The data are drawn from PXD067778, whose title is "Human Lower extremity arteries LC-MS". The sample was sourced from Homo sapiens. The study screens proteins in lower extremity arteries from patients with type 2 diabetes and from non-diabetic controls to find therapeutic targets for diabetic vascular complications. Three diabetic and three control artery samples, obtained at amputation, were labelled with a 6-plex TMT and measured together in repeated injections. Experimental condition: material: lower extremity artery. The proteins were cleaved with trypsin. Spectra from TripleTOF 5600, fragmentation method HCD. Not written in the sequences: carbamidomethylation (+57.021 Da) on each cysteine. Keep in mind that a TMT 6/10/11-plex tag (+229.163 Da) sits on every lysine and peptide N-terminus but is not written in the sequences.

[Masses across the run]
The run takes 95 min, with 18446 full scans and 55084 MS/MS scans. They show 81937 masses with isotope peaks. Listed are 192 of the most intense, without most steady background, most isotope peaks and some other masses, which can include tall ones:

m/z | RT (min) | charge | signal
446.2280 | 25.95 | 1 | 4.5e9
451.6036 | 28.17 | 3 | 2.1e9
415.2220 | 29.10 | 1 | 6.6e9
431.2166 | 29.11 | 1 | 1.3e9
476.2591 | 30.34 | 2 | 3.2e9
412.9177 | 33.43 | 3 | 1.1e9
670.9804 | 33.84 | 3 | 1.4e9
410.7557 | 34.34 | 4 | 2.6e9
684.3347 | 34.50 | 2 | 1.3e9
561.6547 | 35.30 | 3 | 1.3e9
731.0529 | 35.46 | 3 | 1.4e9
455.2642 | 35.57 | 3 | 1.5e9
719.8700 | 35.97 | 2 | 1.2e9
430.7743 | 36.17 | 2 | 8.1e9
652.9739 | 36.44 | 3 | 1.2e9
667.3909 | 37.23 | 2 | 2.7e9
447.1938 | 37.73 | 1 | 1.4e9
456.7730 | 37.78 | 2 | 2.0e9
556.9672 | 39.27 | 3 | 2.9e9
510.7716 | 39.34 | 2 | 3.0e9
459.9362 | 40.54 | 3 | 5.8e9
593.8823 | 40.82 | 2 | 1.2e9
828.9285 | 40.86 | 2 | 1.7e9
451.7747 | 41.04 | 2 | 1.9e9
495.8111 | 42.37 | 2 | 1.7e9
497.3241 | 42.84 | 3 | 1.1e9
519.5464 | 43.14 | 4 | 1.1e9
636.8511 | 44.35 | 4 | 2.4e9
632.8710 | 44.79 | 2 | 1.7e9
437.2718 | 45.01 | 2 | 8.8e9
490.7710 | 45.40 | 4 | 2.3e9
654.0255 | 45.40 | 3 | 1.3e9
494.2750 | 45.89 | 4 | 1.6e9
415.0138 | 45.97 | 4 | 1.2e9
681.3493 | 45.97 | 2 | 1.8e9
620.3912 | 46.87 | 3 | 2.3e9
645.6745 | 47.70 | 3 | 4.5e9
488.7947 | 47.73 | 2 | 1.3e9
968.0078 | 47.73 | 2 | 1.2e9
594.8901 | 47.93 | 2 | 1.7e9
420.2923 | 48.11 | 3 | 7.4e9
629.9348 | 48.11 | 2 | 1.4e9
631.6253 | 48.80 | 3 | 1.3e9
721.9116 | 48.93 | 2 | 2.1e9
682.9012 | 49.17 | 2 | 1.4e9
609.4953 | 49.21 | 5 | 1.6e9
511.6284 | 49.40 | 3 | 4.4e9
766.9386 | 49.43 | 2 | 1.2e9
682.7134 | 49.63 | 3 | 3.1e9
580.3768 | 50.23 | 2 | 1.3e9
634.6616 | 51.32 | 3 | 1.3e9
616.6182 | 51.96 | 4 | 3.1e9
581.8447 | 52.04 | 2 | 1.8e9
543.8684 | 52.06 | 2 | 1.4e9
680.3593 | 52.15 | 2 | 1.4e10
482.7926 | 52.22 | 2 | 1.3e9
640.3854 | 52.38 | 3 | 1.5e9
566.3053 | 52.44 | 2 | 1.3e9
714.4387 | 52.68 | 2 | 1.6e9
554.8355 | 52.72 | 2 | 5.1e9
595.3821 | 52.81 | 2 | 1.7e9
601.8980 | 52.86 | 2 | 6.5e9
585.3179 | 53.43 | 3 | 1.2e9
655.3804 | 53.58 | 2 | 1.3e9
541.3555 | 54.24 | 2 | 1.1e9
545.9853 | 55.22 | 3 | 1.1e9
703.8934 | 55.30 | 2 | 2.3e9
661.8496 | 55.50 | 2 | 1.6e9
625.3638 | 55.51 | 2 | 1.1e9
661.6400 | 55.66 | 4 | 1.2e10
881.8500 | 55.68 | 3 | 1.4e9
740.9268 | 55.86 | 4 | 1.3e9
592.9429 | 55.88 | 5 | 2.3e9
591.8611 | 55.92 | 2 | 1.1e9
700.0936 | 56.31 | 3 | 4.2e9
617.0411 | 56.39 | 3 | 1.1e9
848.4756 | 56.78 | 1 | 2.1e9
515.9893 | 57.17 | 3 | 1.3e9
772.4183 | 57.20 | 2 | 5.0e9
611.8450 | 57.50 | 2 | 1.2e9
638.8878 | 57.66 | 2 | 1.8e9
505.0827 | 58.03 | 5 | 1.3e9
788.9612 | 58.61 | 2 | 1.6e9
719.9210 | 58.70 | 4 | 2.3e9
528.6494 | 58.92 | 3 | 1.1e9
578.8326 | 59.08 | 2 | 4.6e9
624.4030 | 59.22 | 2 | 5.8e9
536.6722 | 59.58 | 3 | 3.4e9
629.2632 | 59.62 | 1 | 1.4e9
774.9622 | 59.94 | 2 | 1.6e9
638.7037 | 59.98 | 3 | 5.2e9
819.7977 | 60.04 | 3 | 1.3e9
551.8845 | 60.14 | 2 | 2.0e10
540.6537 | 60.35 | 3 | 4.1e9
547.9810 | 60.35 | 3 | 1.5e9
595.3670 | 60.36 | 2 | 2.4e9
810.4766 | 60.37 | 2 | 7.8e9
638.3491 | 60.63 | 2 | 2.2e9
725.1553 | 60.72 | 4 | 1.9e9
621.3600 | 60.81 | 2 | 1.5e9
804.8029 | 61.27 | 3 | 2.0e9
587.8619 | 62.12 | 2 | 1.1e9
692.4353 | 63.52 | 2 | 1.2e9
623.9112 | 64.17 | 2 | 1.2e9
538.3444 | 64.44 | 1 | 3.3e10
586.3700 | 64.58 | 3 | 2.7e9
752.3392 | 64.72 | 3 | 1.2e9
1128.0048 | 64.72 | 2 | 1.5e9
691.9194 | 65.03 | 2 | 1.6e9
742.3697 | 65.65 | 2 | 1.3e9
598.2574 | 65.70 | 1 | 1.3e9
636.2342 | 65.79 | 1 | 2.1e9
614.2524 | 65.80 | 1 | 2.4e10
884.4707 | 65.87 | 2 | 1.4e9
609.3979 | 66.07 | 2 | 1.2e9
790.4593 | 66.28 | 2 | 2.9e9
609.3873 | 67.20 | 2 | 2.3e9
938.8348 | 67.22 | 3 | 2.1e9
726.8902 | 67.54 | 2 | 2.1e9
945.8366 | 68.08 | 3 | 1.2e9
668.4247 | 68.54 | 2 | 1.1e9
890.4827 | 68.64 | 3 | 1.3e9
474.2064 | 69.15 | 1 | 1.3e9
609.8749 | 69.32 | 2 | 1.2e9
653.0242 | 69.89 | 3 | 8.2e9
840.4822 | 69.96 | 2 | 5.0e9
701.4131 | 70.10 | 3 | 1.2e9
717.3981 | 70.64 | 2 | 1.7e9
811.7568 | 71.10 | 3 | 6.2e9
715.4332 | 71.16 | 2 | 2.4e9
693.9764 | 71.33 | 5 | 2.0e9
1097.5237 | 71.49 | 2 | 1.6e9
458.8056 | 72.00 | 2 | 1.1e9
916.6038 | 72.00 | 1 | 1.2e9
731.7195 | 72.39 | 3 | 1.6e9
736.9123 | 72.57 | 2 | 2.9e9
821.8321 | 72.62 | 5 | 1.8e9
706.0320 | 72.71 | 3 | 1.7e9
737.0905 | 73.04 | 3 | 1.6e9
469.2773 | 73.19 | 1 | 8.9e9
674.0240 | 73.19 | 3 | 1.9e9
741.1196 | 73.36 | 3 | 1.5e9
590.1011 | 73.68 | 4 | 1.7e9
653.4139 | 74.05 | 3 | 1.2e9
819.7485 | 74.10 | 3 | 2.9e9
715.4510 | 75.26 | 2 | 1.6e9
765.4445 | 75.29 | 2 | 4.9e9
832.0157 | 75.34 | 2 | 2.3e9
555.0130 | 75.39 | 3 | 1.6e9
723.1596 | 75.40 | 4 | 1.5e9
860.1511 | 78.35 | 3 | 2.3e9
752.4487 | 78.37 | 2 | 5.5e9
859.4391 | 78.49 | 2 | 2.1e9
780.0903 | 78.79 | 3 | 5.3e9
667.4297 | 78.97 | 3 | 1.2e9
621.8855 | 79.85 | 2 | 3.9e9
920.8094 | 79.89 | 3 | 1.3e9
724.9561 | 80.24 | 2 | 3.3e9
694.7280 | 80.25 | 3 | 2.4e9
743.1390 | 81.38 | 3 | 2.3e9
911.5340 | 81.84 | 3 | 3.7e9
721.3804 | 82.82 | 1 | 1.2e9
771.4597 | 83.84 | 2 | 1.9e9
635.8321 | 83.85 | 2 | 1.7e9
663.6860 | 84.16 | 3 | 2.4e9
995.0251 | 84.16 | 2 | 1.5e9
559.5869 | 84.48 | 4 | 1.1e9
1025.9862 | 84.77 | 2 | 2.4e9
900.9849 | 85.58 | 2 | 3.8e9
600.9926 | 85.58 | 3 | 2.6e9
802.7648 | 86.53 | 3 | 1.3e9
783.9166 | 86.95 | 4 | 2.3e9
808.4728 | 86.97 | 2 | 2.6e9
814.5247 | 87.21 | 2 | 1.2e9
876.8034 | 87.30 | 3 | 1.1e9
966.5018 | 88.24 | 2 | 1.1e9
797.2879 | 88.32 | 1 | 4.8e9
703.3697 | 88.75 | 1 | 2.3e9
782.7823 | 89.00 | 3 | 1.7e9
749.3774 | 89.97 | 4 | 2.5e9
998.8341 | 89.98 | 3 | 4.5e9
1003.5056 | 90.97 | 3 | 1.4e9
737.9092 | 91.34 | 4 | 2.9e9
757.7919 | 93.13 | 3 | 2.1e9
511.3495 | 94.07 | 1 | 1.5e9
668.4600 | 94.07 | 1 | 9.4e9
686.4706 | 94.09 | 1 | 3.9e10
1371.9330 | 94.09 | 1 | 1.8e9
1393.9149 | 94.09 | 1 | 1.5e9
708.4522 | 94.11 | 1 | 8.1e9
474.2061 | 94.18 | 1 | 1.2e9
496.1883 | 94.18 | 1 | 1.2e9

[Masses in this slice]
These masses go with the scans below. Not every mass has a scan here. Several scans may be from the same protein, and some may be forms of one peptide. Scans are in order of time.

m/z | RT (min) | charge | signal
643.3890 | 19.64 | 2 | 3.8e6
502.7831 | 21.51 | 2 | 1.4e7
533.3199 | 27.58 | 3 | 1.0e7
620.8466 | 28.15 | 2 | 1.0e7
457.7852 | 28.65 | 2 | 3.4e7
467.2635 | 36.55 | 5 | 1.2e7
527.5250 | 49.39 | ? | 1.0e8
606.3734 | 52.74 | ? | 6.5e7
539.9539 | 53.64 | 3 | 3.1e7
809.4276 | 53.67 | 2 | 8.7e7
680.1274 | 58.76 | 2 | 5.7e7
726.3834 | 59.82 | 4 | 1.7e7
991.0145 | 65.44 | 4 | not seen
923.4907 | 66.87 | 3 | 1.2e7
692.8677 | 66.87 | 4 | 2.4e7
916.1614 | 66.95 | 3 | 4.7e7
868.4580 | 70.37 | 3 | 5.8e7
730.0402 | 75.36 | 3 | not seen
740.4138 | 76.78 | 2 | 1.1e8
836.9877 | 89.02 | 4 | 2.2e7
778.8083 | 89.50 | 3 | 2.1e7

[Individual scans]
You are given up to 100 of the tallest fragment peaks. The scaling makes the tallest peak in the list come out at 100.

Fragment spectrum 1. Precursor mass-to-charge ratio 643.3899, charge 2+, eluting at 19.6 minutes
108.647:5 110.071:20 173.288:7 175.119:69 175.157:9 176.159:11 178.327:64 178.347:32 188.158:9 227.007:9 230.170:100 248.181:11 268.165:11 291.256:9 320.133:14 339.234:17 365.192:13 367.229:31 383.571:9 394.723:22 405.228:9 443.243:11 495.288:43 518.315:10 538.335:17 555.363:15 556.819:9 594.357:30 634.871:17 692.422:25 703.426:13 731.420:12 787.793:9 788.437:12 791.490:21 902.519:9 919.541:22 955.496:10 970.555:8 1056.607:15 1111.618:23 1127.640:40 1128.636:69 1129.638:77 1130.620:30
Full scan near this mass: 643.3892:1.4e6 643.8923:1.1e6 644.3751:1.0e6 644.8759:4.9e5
Candidates:
1. HQVHGPLLR (0.99)
Fragment ions:
- 110.071: Imm-H
- 175.119: y1
- 230.170: intact tag
- 268.165: internal GPL
- 339.234: a1
- 365.192: internal QVH
- 367.229: b1
- 394.723: b5²⁺
- 405.228: internal HGPL
- 443.243: b6²⁺
- 495.288: b2
- 538.335: y5-NH3
- 555.363: y5
- 594.357: b3
- 634.871: prec-NH3²⁺
- 692.422: y6
- 703.426: a4
- 731.420: b4
- 788.437: b5
- 791.490: y7
- 902.519: y8-NH3
- 919.541: y8

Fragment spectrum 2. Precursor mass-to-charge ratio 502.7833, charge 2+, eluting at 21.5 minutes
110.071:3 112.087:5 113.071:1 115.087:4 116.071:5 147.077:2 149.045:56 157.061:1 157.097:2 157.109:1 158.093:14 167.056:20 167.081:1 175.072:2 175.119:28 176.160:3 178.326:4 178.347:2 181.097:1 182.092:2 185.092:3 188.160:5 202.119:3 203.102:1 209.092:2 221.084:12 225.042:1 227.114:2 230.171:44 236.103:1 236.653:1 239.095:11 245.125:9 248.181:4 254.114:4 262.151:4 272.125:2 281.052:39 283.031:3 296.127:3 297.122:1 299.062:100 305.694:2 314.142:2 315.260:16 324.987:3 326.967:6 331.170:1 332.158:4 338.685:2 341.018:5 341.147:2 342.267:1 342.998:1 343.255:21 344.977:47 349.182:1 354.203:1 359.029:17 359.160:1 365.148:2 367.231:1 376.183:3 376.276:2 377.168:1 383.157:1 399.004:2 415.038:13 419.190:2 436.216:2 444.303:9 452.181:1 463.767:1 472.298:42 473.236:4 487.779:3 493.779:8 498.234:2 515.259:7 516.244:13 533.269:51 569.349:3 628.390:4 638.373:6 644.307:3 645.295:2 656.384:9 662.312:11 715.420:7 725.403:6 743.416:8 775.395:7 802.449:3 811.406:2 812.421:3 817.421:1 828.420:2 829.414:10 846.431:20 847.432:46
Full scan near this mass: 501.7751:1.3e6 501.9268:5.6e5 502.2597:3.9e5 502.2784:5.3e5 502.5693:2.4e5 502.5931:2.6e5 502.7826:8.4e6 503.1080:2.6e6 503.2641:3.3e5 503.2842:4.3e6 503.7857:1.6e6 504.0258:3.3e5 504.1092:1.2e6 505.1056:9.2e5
Candidates:
1. IEPSSSR (0.99)
Fragment ions:
- 112.087: Imm-R-NH3
- 157.109: y1-H2O
- 158.093: y1-NH3
- 175.119: y1
- 230.171: intact tag
- 245.125: y2-NH3
- 254.114: internal PSS-H2O
- 262.151: y2
- 272.125: internal PSS
- 315.260: a1
- 331.170: y3-H2O
- 332.158: y3-NH3
- 343.255: b1
- 349.182: y3
- 359.160: internal PSSS
- 419.190: y4-NH3
- 436.216: y4
- 444.303: a2
- 472.298: b2
- 493.779: prec-H2O²⁺
- 515.259: y5-H2O
- 516.244: y5-NH3
- 533.269: y5
- 569.349: b3
- 628.390: a4
- 638.373: b4-H2O
- 644.307: y6-H2O
- 656.384: b4
- 662.312: y6
- 715.420: a5
- 725.403: b5-H2O
- 743.416: b5

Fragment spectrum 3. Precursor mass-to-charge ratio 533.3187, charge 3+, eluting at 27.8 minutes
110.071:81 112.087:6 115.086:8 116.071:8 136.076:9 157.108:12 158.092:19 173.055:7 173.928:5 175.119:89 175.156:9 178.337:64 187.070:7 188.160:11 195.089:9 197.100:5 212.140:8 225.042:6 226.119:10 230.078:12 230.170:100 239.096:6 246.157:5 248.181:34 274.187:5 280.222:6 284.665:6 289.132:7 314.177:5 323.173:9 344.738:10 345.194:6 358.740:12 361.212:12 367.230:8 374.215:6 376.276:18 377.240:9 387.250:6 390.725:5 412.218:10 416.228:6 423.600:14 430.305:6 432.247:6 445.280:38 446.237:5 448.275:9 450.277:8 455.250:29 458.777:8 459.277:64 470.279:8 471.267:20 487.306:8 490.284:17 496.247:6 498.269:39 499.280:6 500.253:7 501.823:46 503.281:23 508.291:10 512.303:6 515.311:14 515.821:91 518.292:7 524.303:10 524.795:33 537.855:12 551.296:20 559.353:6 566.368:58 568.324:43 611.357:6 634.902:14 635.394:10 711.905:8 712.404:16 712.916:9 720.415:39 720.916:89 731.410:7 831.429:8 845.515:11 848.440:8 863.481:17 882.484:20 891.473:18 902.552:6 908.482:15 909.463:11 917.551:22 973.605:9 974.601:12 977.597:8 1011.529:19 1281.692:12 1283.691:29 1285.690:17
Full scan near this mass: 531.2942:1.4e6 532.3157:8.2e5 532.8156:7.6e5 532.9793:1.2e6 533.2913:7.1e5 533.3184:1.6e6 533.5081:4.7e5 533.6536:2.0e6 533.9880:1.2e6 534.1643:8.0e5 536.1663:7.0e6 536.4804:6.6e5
Candidates:
1. KEGGSLPPQAR (0.99)
Fragment ions:
- 112.087: Imm-R-NH3
- 157.108: y1-H2O
- 158.092: y1-NH3
- 175.119: y1
- 230.170: intact tag
- 246.157: y2
- 284.665: y5²⁺
- 323.173: internal PPQ
- 358.740: b2²⁺
- 374.215: y3
- 387.250: b3²⁺
- 450.277: b5-H2O²⁺
- 459.277: b5²⁺
- 471.267: y4
- 515.821: b6²⁺
- 551.296: y5-NH3
- 568.324: y5
- 882.484: y9
- 917.551: b5
- 1011.529: y10

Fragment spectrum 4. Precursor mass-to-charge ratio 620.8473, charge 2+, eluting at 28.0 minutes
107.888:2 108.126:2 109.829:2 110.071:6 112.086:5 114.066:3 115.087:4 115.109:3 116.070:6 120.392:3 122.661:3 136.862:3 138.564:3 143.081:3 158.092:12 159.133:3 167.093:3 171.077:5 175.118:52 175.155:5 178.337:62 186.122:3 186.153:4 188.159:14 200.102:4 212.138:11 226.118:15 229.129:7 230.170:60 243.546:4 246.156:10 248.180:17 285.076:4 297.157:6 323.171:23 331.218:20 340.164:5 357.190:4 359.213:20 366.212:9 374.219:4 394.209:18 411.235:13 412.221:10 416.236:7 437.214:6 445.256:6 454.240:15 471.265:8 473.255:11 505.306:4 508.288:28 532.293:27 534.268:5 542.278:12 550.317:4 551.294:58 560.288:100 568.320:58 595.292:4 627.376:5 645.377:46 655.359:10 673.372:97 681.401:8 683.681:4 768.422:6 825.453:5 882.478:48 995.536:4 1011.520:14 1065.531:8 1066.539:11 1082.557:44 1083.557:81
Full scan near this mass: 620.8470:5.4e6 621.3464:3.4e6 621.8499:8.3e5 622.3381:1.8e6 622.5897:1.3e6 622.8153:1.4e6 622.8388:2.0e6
Relative to scan 3, this peptide measures about 357.25 Da lighter. The peaks in common include scan 3's y1, y2, y4, y5 and y9. Shifted by that mass: scan 3's b5 to 560.288 (b4 here).
Candidates:
1. EGGSLPPQAR (0.99)
Fragment ions:
- 112.086: Imm-R-NH3
- 158.092: y1-NH3
- 175.118: y1
- 200.102: internal QA
- 226.118: internal PQ
- 229.129: y2-NH3
- 230.170: intact tag
- 246.156: y2
- 297.157: internal PQA
- 323.171: internal PPQ
- 331.218: a1
- 357.190: y3-NH3
- 359.213: b1
- 394.209: internal PPQA
- 416.236: b2
- 445.256: a3
- 454.240: y4-NH3
- 471.265: y4
- 473.255: b3
- 532.293: a4
- 542.278: b4-H2O
- 551.294: y5-NH3
- 560.288: b4
- 568.320: y5
- 645.377: a5
- 655.359: b5-H2O
- 673.372: b5
- 681.401: y6
- 825.453: y8
- 882.478: y9
- 995.536: b8

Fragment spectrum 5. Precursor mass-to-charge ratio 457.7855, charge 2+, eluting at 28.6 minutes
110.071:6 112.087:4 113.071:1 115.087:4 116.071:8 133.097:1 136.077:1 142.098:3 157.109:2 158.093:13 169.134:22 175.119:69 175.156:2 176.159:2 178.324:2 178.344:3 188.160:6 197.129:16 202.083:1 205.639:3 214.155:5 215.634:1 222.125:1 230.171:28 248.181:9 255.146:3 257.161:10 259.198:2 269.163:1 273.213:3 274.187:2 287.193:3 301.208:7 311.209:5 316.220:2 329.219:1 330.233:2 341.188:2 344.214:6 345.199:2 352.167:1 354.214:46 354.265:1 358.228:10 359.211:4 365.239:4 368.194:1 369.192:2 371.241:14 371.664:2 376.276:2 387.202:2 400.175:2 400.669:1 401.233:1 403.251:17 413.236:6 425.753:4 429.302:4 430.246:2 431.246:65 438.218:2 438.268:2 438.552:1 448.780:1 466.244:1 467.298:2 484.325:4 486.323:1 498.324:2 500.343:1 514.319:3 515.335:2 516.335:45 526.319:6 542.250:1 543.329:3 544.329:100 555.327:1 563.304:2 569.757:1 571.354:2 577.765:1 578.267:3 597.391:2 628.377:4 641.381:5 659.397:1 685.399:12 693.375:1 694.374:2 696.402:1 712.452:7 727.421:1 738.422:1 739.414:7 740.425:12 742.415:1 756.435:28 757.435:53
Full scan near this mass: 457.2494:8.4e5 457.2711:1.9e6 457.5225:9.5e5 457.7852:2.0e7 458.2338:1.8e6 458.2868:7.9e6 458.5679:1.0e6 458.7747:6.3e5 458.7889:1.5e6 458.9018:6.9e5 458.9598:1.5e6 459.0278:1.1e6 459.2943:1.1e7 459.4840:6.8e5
Candidates:
1. GGSLPVR (0.99)
Fragment ions:
- 112.087: Imm-R-NH3
- 157.109: y1-H2O
- 158.093: y1-NH3
- 169.134: internal PV-CO
- 175.119: y1
- 197.129: internal PV
- 230.171: intact tag
- 257.161: y2-NH3
- 259.198: a1
- 274.187: y2
- 287.193: b1
- 316.220: a2
- 344.214: b2
- 354.214: y3-NH3
- 371.241: y3
- 403.251: a3
- 413.236: b3-H2O
- 431.246: b3
- 448.780: prec-H2O²⁺
- 467.298: y4-NH3
- 484.325: y4
- 516.335: a4
- 526.319: b4-H2O
- 544.329: b4
- 571.354: y5
- 628.377: y6
- 641.381: b5

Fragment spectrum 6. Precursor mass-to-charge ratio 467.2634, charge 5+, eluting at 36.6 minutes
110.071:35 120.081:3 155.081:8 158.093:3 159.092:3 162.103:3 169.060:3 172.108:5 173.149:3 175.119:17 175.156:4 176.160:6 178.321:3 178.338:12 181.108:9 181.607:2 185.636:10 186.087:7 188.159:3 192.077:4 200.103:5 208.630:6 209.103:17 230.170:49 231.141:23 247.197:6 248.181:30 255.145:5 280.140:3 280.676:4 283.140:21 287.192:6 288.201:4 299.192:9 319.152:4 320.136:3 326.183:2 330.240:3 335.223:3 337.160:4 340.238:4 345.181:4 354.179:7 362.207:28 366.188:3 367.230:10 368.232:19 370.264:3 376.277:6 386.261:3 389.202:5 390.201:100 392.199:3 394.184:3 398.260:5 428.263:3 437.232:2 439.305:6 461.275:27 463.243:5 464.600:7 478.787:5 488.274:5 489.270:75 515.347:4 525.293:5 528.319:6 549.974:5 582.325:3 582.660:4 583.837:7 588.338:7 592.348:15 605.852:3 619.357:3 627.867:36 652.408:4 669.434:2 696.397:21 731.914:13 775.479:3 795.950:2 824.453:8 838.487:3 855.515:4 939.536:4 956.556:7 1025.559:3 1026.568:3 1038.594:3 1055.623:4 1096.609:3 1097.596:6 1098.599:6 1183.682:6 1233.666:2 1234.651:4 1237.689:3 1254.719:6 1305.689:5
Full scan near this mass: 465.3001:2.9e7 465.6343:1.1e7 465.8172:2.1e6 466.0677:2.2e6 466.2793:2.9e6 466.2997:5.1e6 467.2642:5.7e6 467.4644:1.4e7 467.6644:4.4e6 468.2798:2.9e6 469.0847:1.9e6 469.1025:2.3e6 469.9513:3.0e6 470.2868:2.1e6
Candidates:
1. CVVPGQAHAQVTWHKR (0.99)
Fragment ions:
- 110.071: Imm-H
- 155.081: internal PG
- 158.093: y1-NH3
- 159.092: Imm-W
- 172.108: internal QA-CO
- 175.119: y1
- 181.108: internal AH-CO
- 186.087: internal GQ
- 200.103: internal QA
- 209.103: internal AH
- 230.170: intact tag
- 280.140: internal AHA
- 283.140: internal PGQ
- 335.223: y3²⁺
- 337.160: internal QAH
- 354.179: internal PGQA
- 362.207: a1
- 390.201: b1
- 394.184: internal GQAH
- 428.263: y4²⁺
- 461.275: a2
- 464.600: y9³⁺
- 478.787: y5²⁺
- 488.274: y10³⁺
- 489.270: b2
- 515.347: y2-NH3
- 528.319: y6²⁺
- 549.974: y12³⁺
- 582.325: y13³⁺
- 582.660: y13³⁺ iso1
- 583.837: y7-NH3²⁺
- 588.338: b3
- 592.348: y7²⁺
- 619.357: y8-NH3²⁺
- 627.867: y8²⁺
- 652.408: y3-NH3
- 669.434: y3
- 696.397: y9²⁺
- 731.914: y10²⁺
- 795.950: y11²⁺
- 824.453: y12²⁺
- 838.487: y4-NH3
- 855.515: y4
- 939.536: y5-NH3
- 956.556: y5
- 1038.594: y6-NH3
- 1055.623: y6
- 1183.682: y7
- 1237.689: y8-NH3
- 1254.719: y8

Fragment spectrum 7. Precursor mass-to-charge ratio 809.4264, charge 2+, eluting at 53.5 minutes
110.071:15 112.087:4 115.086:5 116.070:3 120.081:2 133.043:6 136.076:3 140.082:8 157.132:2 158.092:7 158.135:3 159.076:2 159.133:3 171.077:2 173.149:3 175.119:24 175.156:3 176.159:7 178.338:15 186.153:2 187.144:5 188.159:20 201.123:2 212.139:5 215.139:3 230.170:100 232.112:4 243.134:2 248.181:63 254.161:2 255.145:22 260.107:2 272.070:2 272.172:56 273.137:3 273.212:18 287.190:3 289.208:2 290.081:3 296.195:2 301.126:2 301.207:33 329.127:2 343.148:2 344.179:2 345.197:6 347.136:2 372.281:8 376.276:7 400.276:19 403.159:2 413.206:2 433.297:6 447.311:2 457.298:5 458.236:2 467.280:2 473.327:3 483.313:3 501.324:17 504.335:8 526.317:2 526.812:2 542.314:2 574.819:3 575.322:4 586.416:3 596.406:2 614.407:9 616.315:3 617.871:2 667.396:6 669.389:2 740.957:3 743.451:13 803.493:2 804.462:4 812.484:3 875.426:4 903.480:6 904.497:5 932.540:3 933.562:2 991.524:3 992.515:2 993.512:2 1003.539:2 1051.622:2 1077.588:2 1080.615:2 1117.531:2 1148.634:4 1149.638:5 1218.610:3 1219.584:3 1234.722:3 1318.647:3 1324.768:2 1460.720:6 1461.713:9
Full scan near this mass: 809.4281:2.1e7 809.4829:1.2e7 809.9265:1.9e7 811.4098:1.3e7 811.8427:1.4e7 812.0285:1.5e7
Candidates:
1. AVTLECVSAGEPR (0.99)
Fragment ions:
- 112.087: Imm-R-NH3
- 133.043: Imm-C(cam)
- 158.092: y1-NH3
- 175.119: y1
- 230.170: intact tag
- 254.161: y2-H2O
- 255.145: y2-NH3
- 272.172: y2
- 273.212: a1
- 301.207: b1
- 329.127: internal CVS-H2O
- 344.179: internal TLE
- 347.136: internal CVS
- 372.281: a2
- 400.276: b2
- 458.236: y4
- 473.327: a3
- 483.313: b3-H2O
- 501.324: b3
- 586.416: a4
- 614.407: b4
- 743.451: b5
- 903.480: b6
- 1117.531: y10

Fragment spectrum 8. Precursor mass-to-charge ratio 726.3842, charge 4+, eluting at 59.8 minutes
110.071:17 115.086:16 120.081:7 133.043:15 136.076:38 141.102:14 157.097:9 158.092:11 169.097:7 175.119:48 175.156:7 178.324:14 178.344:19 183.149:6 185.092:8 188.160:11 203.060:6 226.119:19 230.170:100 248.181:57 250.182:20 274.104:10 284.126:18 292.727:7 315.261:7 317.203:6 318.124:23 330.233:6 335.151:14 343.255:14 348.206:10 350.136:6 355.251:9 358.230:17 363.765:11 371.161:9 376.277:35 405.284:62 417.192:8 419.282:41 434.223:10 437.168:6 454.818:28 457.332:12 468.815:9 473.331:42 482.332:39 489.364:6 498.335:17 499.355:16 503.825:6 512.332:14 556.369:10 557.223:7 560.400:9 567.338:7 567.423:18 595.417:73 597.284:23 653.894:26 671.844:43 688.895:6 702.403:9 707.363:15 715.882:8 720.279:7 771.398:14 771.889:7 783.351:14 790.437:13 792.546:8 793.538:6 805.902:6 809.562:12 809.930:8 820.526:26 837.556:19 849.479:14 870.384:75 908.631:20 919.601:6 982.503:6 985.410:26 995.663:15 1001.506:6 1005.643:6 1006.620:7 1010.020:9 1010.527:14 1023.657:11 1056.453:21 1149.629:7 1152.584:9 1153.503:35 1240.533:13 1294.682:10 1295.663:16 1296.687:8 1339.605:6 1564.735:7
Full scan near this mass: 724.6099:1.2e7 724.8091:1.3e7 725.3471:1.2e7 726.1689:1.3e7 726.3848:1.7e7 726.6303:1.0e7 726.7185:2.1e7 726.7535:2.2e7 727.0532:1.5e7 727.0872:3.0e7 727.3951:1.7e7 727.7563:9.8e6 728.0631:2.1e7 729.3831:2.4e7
Candidates:
1. LRIPQVTPADSGEYVCHVSNGAGSR via the M+3 peak (0.40)
2. something unlisted (0.60)
Fragment ions:
- 110.071: Imm-H
- 133.043: Imm-C(cam)
- 136.076: Imm-Y
- 158.092: y1-NH3
- 175.119: y1
- 230.170: intact tag
- 250.182: b2²⁺
- 274.104: internal ADS
- 284.126: internal PAD
- 315.261: a1
- 343.255: b1
- 350.136: internal GEY
- 355.251: b4²⁺
- 419.282: b5²⁺
- 437.168: internal SGEY
- 468.815: b6²⁺
- 482.332: b2-NH3
- 499.355: b2
- 557.223: internal PADSGE
- 595.417: b3-NH3
- 809.562: a5
- 820.526: b5-NH3
- 837.556: b5
- 919.601: b6-NH3

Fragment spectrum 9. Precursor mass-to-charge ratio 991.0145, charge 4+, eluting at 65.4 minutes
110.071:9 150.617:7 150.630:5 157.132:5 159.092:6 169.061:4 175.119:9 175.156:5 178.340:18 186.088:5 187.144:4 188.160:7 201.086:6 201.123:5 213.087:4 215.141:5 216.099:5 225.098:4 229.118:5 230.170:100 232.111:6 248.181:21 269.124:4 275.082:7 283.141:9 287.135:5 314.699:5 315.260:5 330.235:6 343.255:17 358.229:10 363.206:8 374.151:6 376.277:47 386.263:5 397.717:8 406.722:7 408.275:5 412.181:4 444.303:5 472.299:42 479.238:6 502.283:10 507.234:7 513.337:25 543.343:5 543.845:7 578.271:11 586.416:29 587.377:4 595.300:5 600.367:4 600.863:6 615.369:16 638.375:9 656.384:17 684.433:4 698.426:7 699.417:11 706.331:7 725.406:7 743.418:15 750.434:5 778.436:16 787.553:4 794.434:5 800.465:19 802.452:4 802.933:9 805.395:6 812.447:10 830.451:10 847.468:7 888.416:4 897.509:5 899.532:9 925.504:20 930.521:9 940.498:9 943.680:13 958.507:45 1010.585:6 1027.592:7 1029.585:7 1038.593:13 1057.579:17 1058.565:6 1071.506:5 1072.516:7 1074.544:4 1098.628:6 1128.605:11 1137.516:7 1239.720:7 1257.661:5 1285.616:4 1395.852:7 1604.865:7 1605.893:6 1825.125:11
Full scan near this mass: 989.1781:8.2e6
Candidates:
1. IEPSSSQVAEGQTLDLNCVVPGQSHAQVTWHK (0.99)
Fragment ions:
- 110.071: Imm-H
- 159.092: Imm-W
- 230.170: intact tag
- 269.124: internal GQT-H2O
- 283.141: internal PGQ
- 287.135: internal GQT
- 315.260: a1
- 343.255: b1
- 374.151: internal NCV
- 376.277: y1
- 444.303: a2
- 472.299: b2
- 507.234: internal PGQSH
- 513.337: y2
- 578.271: internal PGQSHA
- 638.375: b4-H2O
- 656.384: b4
- 699.417: y3
- 725.406: b5-H2O
- 743.418: b5
- 800.465: y4
- 802.452: a6
- 802.933: y12²⁺
- 830.451: b6
- 899.532: y5
- 940.498: b7-H2O
- 958.507: b7
- 1027.592: y6
- 1029.585: a8
- 1057.579: b8
- 1098.628: y7
- 1128.605: b9
- 1257.661: b10
- 1604.865: y12

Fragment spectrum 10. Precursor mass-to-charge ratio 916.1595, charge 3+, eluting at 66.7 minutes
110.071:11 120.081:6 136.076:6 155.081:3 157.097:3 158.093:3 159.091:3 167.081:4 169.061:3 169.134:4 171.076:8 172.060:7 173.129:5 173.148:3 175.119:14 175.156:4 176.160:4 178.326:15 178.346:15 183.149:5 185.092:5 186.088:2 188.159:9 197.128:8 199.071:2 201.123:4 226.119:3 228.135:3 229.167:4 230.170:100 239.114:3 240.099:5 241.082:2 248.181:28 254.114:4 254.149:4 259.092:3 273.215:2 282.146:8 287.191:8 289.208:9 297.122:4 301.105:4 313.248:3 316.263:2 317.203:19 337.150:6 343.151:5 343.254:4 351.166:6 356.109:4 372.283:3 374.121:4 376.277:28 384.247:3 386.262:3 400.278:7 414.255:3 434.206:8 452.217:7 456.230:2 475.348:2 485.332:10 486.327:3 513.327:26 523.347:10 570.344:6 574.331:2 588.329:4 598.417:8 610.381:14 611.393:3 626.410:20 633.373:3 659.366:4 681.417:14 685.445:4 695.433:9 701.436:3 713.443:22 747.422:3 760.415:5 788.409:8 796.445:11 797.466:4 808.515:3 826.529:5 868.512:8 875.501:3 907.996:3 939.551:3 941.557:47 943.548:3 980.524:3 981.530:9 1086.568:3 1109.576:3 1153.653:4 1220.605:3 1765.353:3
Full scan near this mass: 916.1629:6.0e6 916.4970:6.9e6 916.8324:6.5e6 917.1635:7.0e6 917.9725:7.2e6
Candidates:
1. SPVISIDPPSSTVQQGQDASFK (0.99)
Fragment ions:
- 120.081: Imm-F
- 230.170: intact tag
- 282.146: internal PPS
- 289.208: a1
- 317.203: b1
- 376.277: y1
- 386.262: a2
- 414.255: b2
- 485.332: a3
- 513.327: b3
- 523.347: y2
- 598.417: a4
- 610.381: y3
- 626.410: b4
- 681.417: y4
- 685.445: a5
- 695.433: b5-H2O
- 713.443: b5
- 796.445: y5
- 808.515: b6-H2O
- 826.529: b6
- 941.557: b7
- 981.530: y7
- 1109.576: y8
- 1220.605: y9-NH3

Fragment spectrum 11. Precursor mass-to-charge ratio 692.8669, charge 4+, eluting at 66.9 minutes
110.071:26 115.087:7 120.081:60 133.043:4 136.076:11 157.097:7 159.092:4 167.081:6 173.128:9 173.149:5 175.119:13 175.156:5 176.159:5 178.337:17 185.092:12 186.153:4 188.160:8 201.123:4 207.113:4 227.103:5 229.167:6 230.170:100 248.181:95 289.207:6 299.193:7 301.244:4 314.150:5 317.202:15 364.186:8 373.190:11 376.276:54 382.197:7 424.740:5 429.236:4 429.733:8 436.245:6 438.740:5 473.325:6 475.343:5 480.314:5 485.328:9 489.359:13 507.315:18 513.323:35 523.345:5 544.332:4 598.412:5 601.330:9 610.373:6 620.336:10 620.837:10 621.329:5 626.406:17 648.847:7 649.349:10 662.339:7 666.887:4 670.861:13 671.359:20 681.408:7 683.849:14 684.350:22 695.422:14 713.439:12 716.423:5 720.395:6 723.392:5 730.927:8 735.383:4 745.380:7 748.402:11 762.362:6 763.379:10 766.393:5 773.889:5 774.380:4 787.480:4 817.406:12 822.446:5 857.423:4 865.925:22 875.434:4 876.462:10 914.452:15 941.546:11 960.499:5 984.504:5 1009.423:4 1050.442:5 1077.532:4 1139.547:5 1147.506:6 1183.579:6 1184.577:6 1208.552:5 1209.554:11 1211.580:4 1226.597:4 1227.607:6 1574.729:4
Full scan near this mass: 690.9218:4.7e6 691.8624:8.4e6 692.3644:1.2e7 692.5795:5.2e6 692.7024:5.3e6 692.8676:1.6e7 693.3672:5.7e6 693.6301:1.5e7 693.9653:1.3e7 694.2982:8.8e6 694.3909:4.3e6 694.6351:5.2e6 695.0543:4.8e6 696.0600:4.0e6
Relative to scan 10, the neutral mass is about 21.98 Da heavier. The peaks in common include scan 10's b3, b4, b5, b7, y1, y2, y3 and y4.
Candidates:
1. SPVISIDPPSSTVQQGQDASFK plus a sodium ion in place of a proton (+21.982 Da), site not determined (0.90)
Fragment ions:
- 120.081: Imm-F
- 230.170: intact tag
- 289.207: a1
- 317.202: b1
- 376.276: y1
- 429.236: internal ISID
- 485.328: a3
- 513.323: b3
- 523.345: y2
- 598.412: a4
- 610.373: y3
- 626.406: b4
- 681.408: y4
- 695.422: b5-H2O
- 713.439: b5
- 773.889: y12²⁺
- 817.406: y13²⁺
- 857.423: y14-NH3²⁺
- 865.925: y14²⁺
- 914.452: y15²⁺
- 941.546: b7

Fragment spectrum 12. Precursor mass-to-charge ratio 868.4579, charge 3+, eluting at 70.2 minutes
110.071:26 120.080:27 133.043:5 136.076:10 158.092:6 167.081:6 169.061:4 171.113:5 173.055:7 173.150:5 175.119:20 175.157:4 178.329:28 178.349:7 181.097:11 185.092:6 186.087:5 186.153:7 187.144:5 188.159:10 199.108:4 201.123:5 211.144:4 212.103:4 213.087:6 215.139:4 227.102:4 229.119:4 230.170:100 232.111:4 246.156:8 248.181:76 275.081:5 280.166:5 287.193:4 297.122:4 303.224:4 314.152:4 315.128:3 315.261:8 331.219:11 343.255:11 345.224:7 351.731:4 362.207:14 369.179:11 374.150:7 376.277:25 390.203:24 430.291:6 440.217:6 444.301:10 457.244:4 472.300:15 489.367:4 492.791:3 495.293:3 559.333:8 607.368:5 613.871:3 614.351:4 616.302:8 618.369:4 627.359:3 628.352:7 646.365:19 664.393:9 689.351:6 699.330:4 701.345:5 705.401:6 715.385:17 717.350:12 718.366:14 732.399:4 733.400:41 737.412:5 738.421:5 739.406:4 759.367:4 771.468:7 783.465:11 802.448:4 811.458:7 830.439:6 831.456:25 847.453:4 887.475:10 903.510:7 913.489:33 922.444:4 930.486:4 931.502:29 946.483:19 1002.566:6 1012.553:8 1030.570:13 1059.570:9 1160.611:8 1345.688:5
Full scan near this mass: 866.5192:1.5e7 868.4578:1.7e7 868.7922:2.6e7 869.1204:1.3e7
Candidates:
1. IESSSPTVVEGQTLDLNCVVAR (0.99)
Fragment ions:
- 133.043: Imm-C(cam)
- 158.092: y1-NH3
- 175.119: y1
- 230.170: intact tag
- 246.156: y2
- 315.261: a1
- 343.255: b1
- 345.224: y3
- 374.150: internal NCV
- 444.301: y4
- 472.300: b2
- 559.333: b3
- 618.369: a4
- 628.352: b4-H2O
- 646.365: b4
- 701.345: y6-NH3
- 705.401: a5
- 715.385: b5-H2O
- 718.366: y6
- 733.400: b5
- 830.439: b6
- 831.456: y7
- 887.475: y16²⁺
- 903.510: a7
- 913.489: b7-H2O
- 931.502: b7
- 946.483: y8
- 1002.566: a8
- 1012.553: b8-H2O
- 1030.570: b8
- 1059.570: y9
- 1160.611: y10
- 1345.688: y12

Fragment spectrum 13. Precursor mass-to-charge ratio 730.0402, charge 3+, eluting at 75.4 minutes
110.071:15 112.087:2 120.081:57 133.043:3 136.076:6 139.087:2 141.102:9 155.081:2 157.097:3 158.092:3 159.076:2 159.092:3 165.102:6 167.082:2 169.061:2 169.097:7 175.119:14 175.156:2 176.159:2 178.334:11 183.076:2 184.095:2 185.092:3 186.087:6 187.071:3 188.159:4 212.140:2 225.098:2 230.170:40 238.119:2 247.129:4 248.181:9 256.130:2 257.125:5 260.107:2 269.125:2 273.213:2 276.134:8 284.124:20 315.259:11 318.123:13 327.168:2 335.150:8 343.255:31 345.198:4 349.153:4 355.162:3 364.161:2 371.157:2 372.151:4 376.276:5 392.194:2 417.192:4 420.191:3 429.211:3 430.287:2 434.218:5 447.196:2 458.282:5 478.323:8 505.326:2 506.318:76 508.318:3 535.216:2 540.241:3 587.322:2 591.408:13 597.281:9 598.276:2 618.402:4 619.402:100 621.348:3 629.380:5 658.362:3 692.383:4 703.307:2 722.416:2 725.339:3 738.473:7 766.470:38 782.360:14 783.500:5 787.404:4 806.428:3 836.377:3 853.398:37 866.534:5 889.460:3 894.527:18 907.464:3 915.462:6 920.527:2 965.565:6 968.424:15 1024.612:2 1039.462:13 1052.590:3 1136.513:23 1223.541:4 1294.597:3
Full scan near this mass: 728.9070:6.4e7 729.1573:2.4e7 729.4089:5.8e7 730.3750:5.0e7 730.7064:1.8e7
Candidates:
1. LYIFQASPADAGQYVCR (0.99)
Fragment ions:
- 112.087: Imm-R-NH3
- 120.081: Imm-F
- 133.043: Imm-C(cam)
- 136.076: Imm-Y
- 141.102: internal PA-CO
- 157.097: internal SP-CO
- 158.092: y1-NH3
- 159.076: internal AS
- 167.082: internal SP-H2O
- 169.097: internal PA
- 175.119: y1
- 185.092: internal SP
- 186.087: internal GQ
- 187.071: internal AD
- 230.170: intact tag
- 238.119: internal ASP-H2O
- 256.130: internal ASP
- 257.125: internal AGQ
- 260.107: internal VC
- 276.134: internal FQ
- 284.124: internal PAD
- 315.259: a1
- 318.123: y2-NH3
- 327.168: internal ASPA
- 335.150: y2
- 343.255: b1
- 349.153: internal GQY
- 355.162: internal PADA
- 371.157: internal SPAD
- 372.151: internal DAGQ
- 417.192: y3-NH3
- 434.218: y3
- 478.323: a2
- 506.318: b2
- 540.241: internal PADAGQ
- 591.408: a3
- 597.281: y4
- 619.402: b3
- 703.307: y13-NH3²⁺
- 725.339: y5
- 738.473: a4
- 766.470: b4
- 782.360: y6
- 836.377: y7-NH3
- 853.398: y7
- 866.534: a5
- 894.527: b5
- 965.565: b6
- 968.424: y8
- 1039.462: y9
- 1052.590: b7
- 1136.513: y10
- 1223.541: y11

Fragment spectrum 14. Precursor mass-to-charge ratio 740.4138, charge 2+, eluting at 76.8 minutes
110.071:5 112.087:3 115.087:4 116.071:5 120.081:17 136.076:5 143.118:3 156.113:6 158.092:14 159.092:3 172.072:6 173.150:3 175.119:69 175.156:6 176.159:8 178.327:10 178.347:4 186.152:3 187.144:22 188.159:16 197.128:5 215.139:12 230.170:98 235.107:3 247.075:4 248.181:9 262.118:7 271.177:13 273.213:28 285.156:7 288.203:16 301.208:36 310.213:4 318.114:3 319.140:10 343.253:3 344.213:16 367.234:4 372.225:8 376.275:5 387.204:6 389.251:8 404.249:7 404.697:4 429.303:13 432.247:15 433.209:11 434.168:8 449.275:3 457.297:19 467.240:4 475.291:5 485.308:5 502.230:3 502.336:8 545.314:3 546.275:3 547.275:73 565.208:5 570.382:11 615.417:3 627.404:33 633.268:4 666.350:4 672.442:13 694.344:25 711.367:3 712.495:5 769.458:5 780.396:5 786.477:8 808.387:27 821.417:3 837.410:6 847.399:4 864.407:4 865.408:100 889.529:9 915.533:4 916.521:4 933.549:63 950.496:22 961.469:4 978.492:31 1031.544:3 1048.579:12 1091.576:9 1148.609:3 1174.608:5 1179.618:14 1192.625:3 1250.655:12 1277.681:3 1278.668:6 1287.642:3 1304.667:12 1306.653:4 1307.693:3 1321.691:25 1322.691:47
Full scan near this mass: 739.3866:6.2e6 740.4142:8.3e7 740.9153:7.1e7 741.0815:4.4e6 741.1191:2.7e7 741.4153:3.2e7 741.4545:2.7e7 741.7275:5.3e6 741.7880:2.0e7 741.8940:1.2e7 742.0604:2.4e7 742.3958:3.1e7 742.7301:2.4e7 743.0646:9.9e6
Candidates:
1. AMDFNGILTIR (0.99)
Fragment ions:
- 112.087: Imm-R-NH3
- 120.081: Imm-F
- 158.092: y1-NH3
- 172.072: internal NG
- 175.119: y1
- 187.144: internal LT-CO
- 197.128: internal LT-H2O
- 215.139: internal LT
- 230.170: intact tag
- 247.075: internal MD
- 262.118: internal FN
- 271.177: y2-NH3
- 273.213: a1
- 285.156: internal NGI
- 288.203: y2
- 301.208: b1
- 319.140: internal FNG
- 372.225: y3-NH3
- 389.251: y3
- 404.249: a2
- 432.247: b2
- 434.168: internal DFNG
- 485.308: y4-NH3
- 502.336: y4
- 547.275: b3
- 615.417: y5
- 666.350: a4
- 672.442: y6
- 694.344: b4
- 769.458: y7-NH3
- 780.396: a5
- 786.477: y7
- 808.387: b5
- 837.410: a6
- 847.399: b6-H2O
- 865.408: b6
- 916.521: y8-NH3
- 933.549: y8
- 950.496: a7
- 961.469: b7-NH3
- 978.492: b7
- 1031.544: y9-NH3
- 1048.579: y9
- 1091.576: b8
- 1174.608: b9-H2O
- 1179.618: y10
- 1192.625: b9

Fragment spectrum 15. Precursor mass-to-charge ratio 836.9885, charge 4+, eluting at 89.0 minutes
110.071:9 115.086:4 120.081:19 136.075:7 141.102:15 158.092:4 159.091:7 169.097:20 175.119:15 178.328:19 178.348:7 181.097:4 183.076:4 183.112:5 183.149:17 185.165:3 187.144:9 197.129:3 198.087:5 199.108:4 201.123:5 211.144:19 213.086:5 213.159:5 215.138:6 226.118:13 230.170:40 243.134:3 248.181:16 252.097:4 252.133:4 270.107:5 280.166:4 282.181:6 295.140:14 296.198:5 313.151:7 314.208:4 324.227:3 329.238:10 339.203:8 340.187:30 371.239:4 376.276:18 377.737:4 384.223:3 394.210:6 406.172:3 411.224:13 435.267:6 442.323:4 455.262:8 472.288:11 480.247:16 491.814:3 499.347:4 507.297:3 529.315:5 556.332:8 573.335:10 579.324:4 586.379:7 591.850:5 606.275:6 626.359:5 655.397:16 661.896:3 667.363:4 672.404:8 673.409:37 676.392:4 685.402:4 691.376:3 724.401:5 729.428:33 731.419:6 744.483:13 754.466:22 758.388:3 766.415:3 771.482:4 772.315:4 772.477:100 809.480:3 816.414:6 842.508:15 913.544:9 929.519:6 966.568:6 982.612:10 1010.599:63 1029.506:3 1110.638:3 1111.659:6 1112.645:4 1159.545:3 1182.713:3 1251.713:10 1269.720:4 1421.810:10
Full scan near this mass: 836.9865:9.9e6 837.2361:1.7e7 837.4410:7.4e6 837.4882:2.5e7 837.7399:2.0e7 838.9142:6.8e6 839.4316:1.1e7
Candidates:
1. VLGSSVPLEASVLVTIEPAGSVPALGVTPTVR (0.99)
Fragment ions:
- 141.102: internal PA-CO
- 158.092: y1-NH3
- 169.097: internal PA
- 175.119: y1
- 181.097: internal TP-H2O
- 183.112: internal VT-H2O
- 183.149: internal PL-CO
- 185.165: internal VL-CO
- 187.144: internal TI-CO
- 197.129: internal VP
- 199.108: internal TP
- 201.123: internal VT
- 211.144: internal PL
- 213.159: internal VL
- 215.138: internal TI
- 226.118: internal PAG
- 230.170: intact tag
- 243.134: internal LE
- 282.181: internal PAL
- 296.198: internal LVT-H2O
- 313.151: internal PAGS
- 314.208: internal LVT
- 329.238: b1
- 339.203: internal PALG
- 340.187: internal PLE
- 411.224: internal PLEA
- 442.323: b2
- 455.262: y4-NH3
- 472.288: y4
- 499.347: b3
- 573.335: y5
- 586.379: b4
- 655.397: b5-H2O
- 672.404: y6
- 673.409: b5
- 729.428: y7
- 744.483: a6
- 754.466: b6-H2O
- 772.477: b6
- 842.508: y8
- 913.544: y9
- 982.612: b8
- 1010.599: y10
- 1111.659: b9
- 1251.713: b11-H2O
- 1269.720: b11
- 1421.810: y15

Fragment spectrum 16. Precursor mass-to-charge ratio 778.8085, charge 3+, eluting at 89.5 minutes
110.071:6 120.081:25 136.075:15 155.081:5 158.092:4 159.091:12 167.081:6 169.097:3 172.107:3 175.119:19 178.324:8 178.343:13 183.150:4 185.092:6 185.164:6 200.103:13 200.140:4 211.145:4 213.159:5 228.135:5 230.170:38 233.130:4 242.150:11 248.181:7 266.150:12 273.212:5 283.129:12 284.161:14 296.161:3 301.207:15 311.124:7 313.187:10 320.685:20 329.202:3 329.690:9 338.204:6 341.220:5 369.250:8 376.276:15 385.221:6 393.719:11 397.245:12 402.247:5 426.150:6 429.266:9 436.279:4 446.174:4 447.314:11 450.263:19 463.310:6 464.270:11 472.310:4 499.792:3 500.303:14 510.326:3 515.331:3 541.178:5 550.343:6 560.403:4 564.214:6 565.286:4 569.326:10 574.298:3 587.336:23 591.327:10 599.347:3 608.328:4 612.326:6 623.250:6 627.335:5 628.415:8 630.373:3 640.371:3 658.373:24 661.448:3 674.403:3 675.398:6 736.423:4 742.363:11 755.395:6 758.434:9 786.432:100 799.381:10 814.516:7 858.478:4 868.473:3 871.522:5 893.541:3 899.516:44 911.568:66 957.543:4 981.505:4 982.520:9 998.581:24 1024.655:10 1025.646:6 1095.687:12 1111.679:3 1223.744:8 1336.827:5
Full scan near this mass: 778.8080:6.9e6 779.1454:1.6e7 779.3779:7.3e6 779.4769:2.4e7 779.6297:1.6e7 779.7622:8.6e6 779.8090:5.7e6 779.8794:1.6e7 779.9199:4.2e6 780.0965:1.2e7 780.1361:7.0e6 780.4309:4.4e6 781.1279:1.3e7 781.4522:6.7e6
Candidates:
1. AQASAQLVIQALPSVLINIR (0.99)
Fragment ions:
- 158.092: y1-NH3
- 167.081: internal PS-H2O
- 172.107: internal QA-CO
- 175.119: y1
- 183.150: internal LP-CO
- 185.092: internal PS
- 185.164: internal LV-CO
- 200.103: internal QA
- 200.140: internal IN-CO
- 211.145: internal LP
- 213.159: internal LV
- 228.135: internal IN
- 230.170: intact tag
- 242.150: internal QL
- 266.150: internal PSV-H2O
- 273.212: a1
- 284.161: internal PSV
- 301.207: b1
- 313.187: internal AQL
- 341.220: internal QLV
- 385.221: y3-NH3
- 397.245: internal LPSV
- 402.247: y3
- 429.266: b2
- 472.310: a3
- 500.303: b3
- 510.326: internal PSVLI
- 515.331: y4
- 569.326: b4-H2O
- 587.336: b4
- 628.415: y5
- 630.373: a5
- 658.373: b5
- 758.434: a6
- 786.432: b6
- 814.516: y7
- 871.522: a7
- 899.516: b7
- 911.568: y8
- 998.581: b8
- 1024.655: y9
- 1095.687: y10
- 1223.744: y11
- 1336.827: y12

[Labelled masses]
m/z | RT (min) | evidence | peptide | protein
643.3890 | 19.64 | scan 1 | HQVHGPLLR | HSPG2
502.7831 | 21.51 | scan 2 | IEPSSSR | HSPG2
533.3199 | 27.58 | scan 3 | KEGGSLPPQAR | HSPG2
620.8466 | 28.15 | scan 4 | EGGSLPPQAR | HSPG2
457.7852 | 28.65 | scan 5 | GGSLPVR | HSPG2
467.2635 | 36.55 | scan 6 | CVVPGQAHAQVTWHKR | HSPG2
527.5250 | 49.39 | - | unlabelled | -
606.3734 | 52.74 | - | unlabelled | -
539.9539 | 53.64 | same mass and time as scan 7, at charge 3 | AVTLECVSAGEPR | HSPG2
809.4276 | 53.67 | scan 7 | AVTLECVSAGEPR | HSPG2
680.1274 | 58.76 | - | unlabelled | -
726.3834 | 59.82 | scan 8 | LRIPQVTPADSGEYVCHVSNGAGSR via the M+3 peak (only a guess) | HSPG2, if the peptide is right
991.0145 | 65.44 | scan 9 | IEPSSSQVAEGQTLDLNCVVPGQSHAQVTWHK | HSPG2
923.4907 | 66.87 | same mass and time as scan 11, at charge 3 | SPVISIDPPSSTVQQGQDASFK with a sodium ion in place of a proton (+21.982 Da); the site is not settled | HSPG2
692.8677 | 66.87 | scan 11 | SPVISIDPPSSTVQQGQDASFK with a sodium ion in place of a proton (+21.982 Da); the site is not settled | HSPG2
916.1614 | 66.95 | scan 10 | SPVISIDPPSSTVQQGQDASFK | HSPG2
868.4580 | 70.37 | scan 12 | IESSSPTVVEGQTLDLNCVVAR | HSPG2
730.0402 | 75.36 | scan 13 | LYIFQASPADAGQYVCR | HSPG2
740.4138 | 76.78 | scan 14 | AMDFNGILTIR | HSPG2
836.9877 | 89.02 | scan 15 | VLGSSVPLEASVLVTIEPAGSVPALGVTPTVR | HSPG2
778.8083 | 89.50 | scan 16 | AQASAQLVIQALPSVLINIR | HSPG2

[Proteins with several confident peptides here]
- Scans 1, 2, 3, 4, 5, 6, 7, 9, 10, 11, 12, 13, 14, 15 and 16: 14 peptides of Basement membrane-specific heparan sulfate proteoglycan core protein (HSPG2, P98160). These scans cover residues 1818-1828, 1991-2001, 2173-2188, 2296-2312, 2345-2376, 2378-2384, 2409-2440, 2634-2655, 2831-2837, 2871-2879, 3021-3042, 3129-3141 and 3475-3494 of its 4391 residues. Scan 8 may belong here too.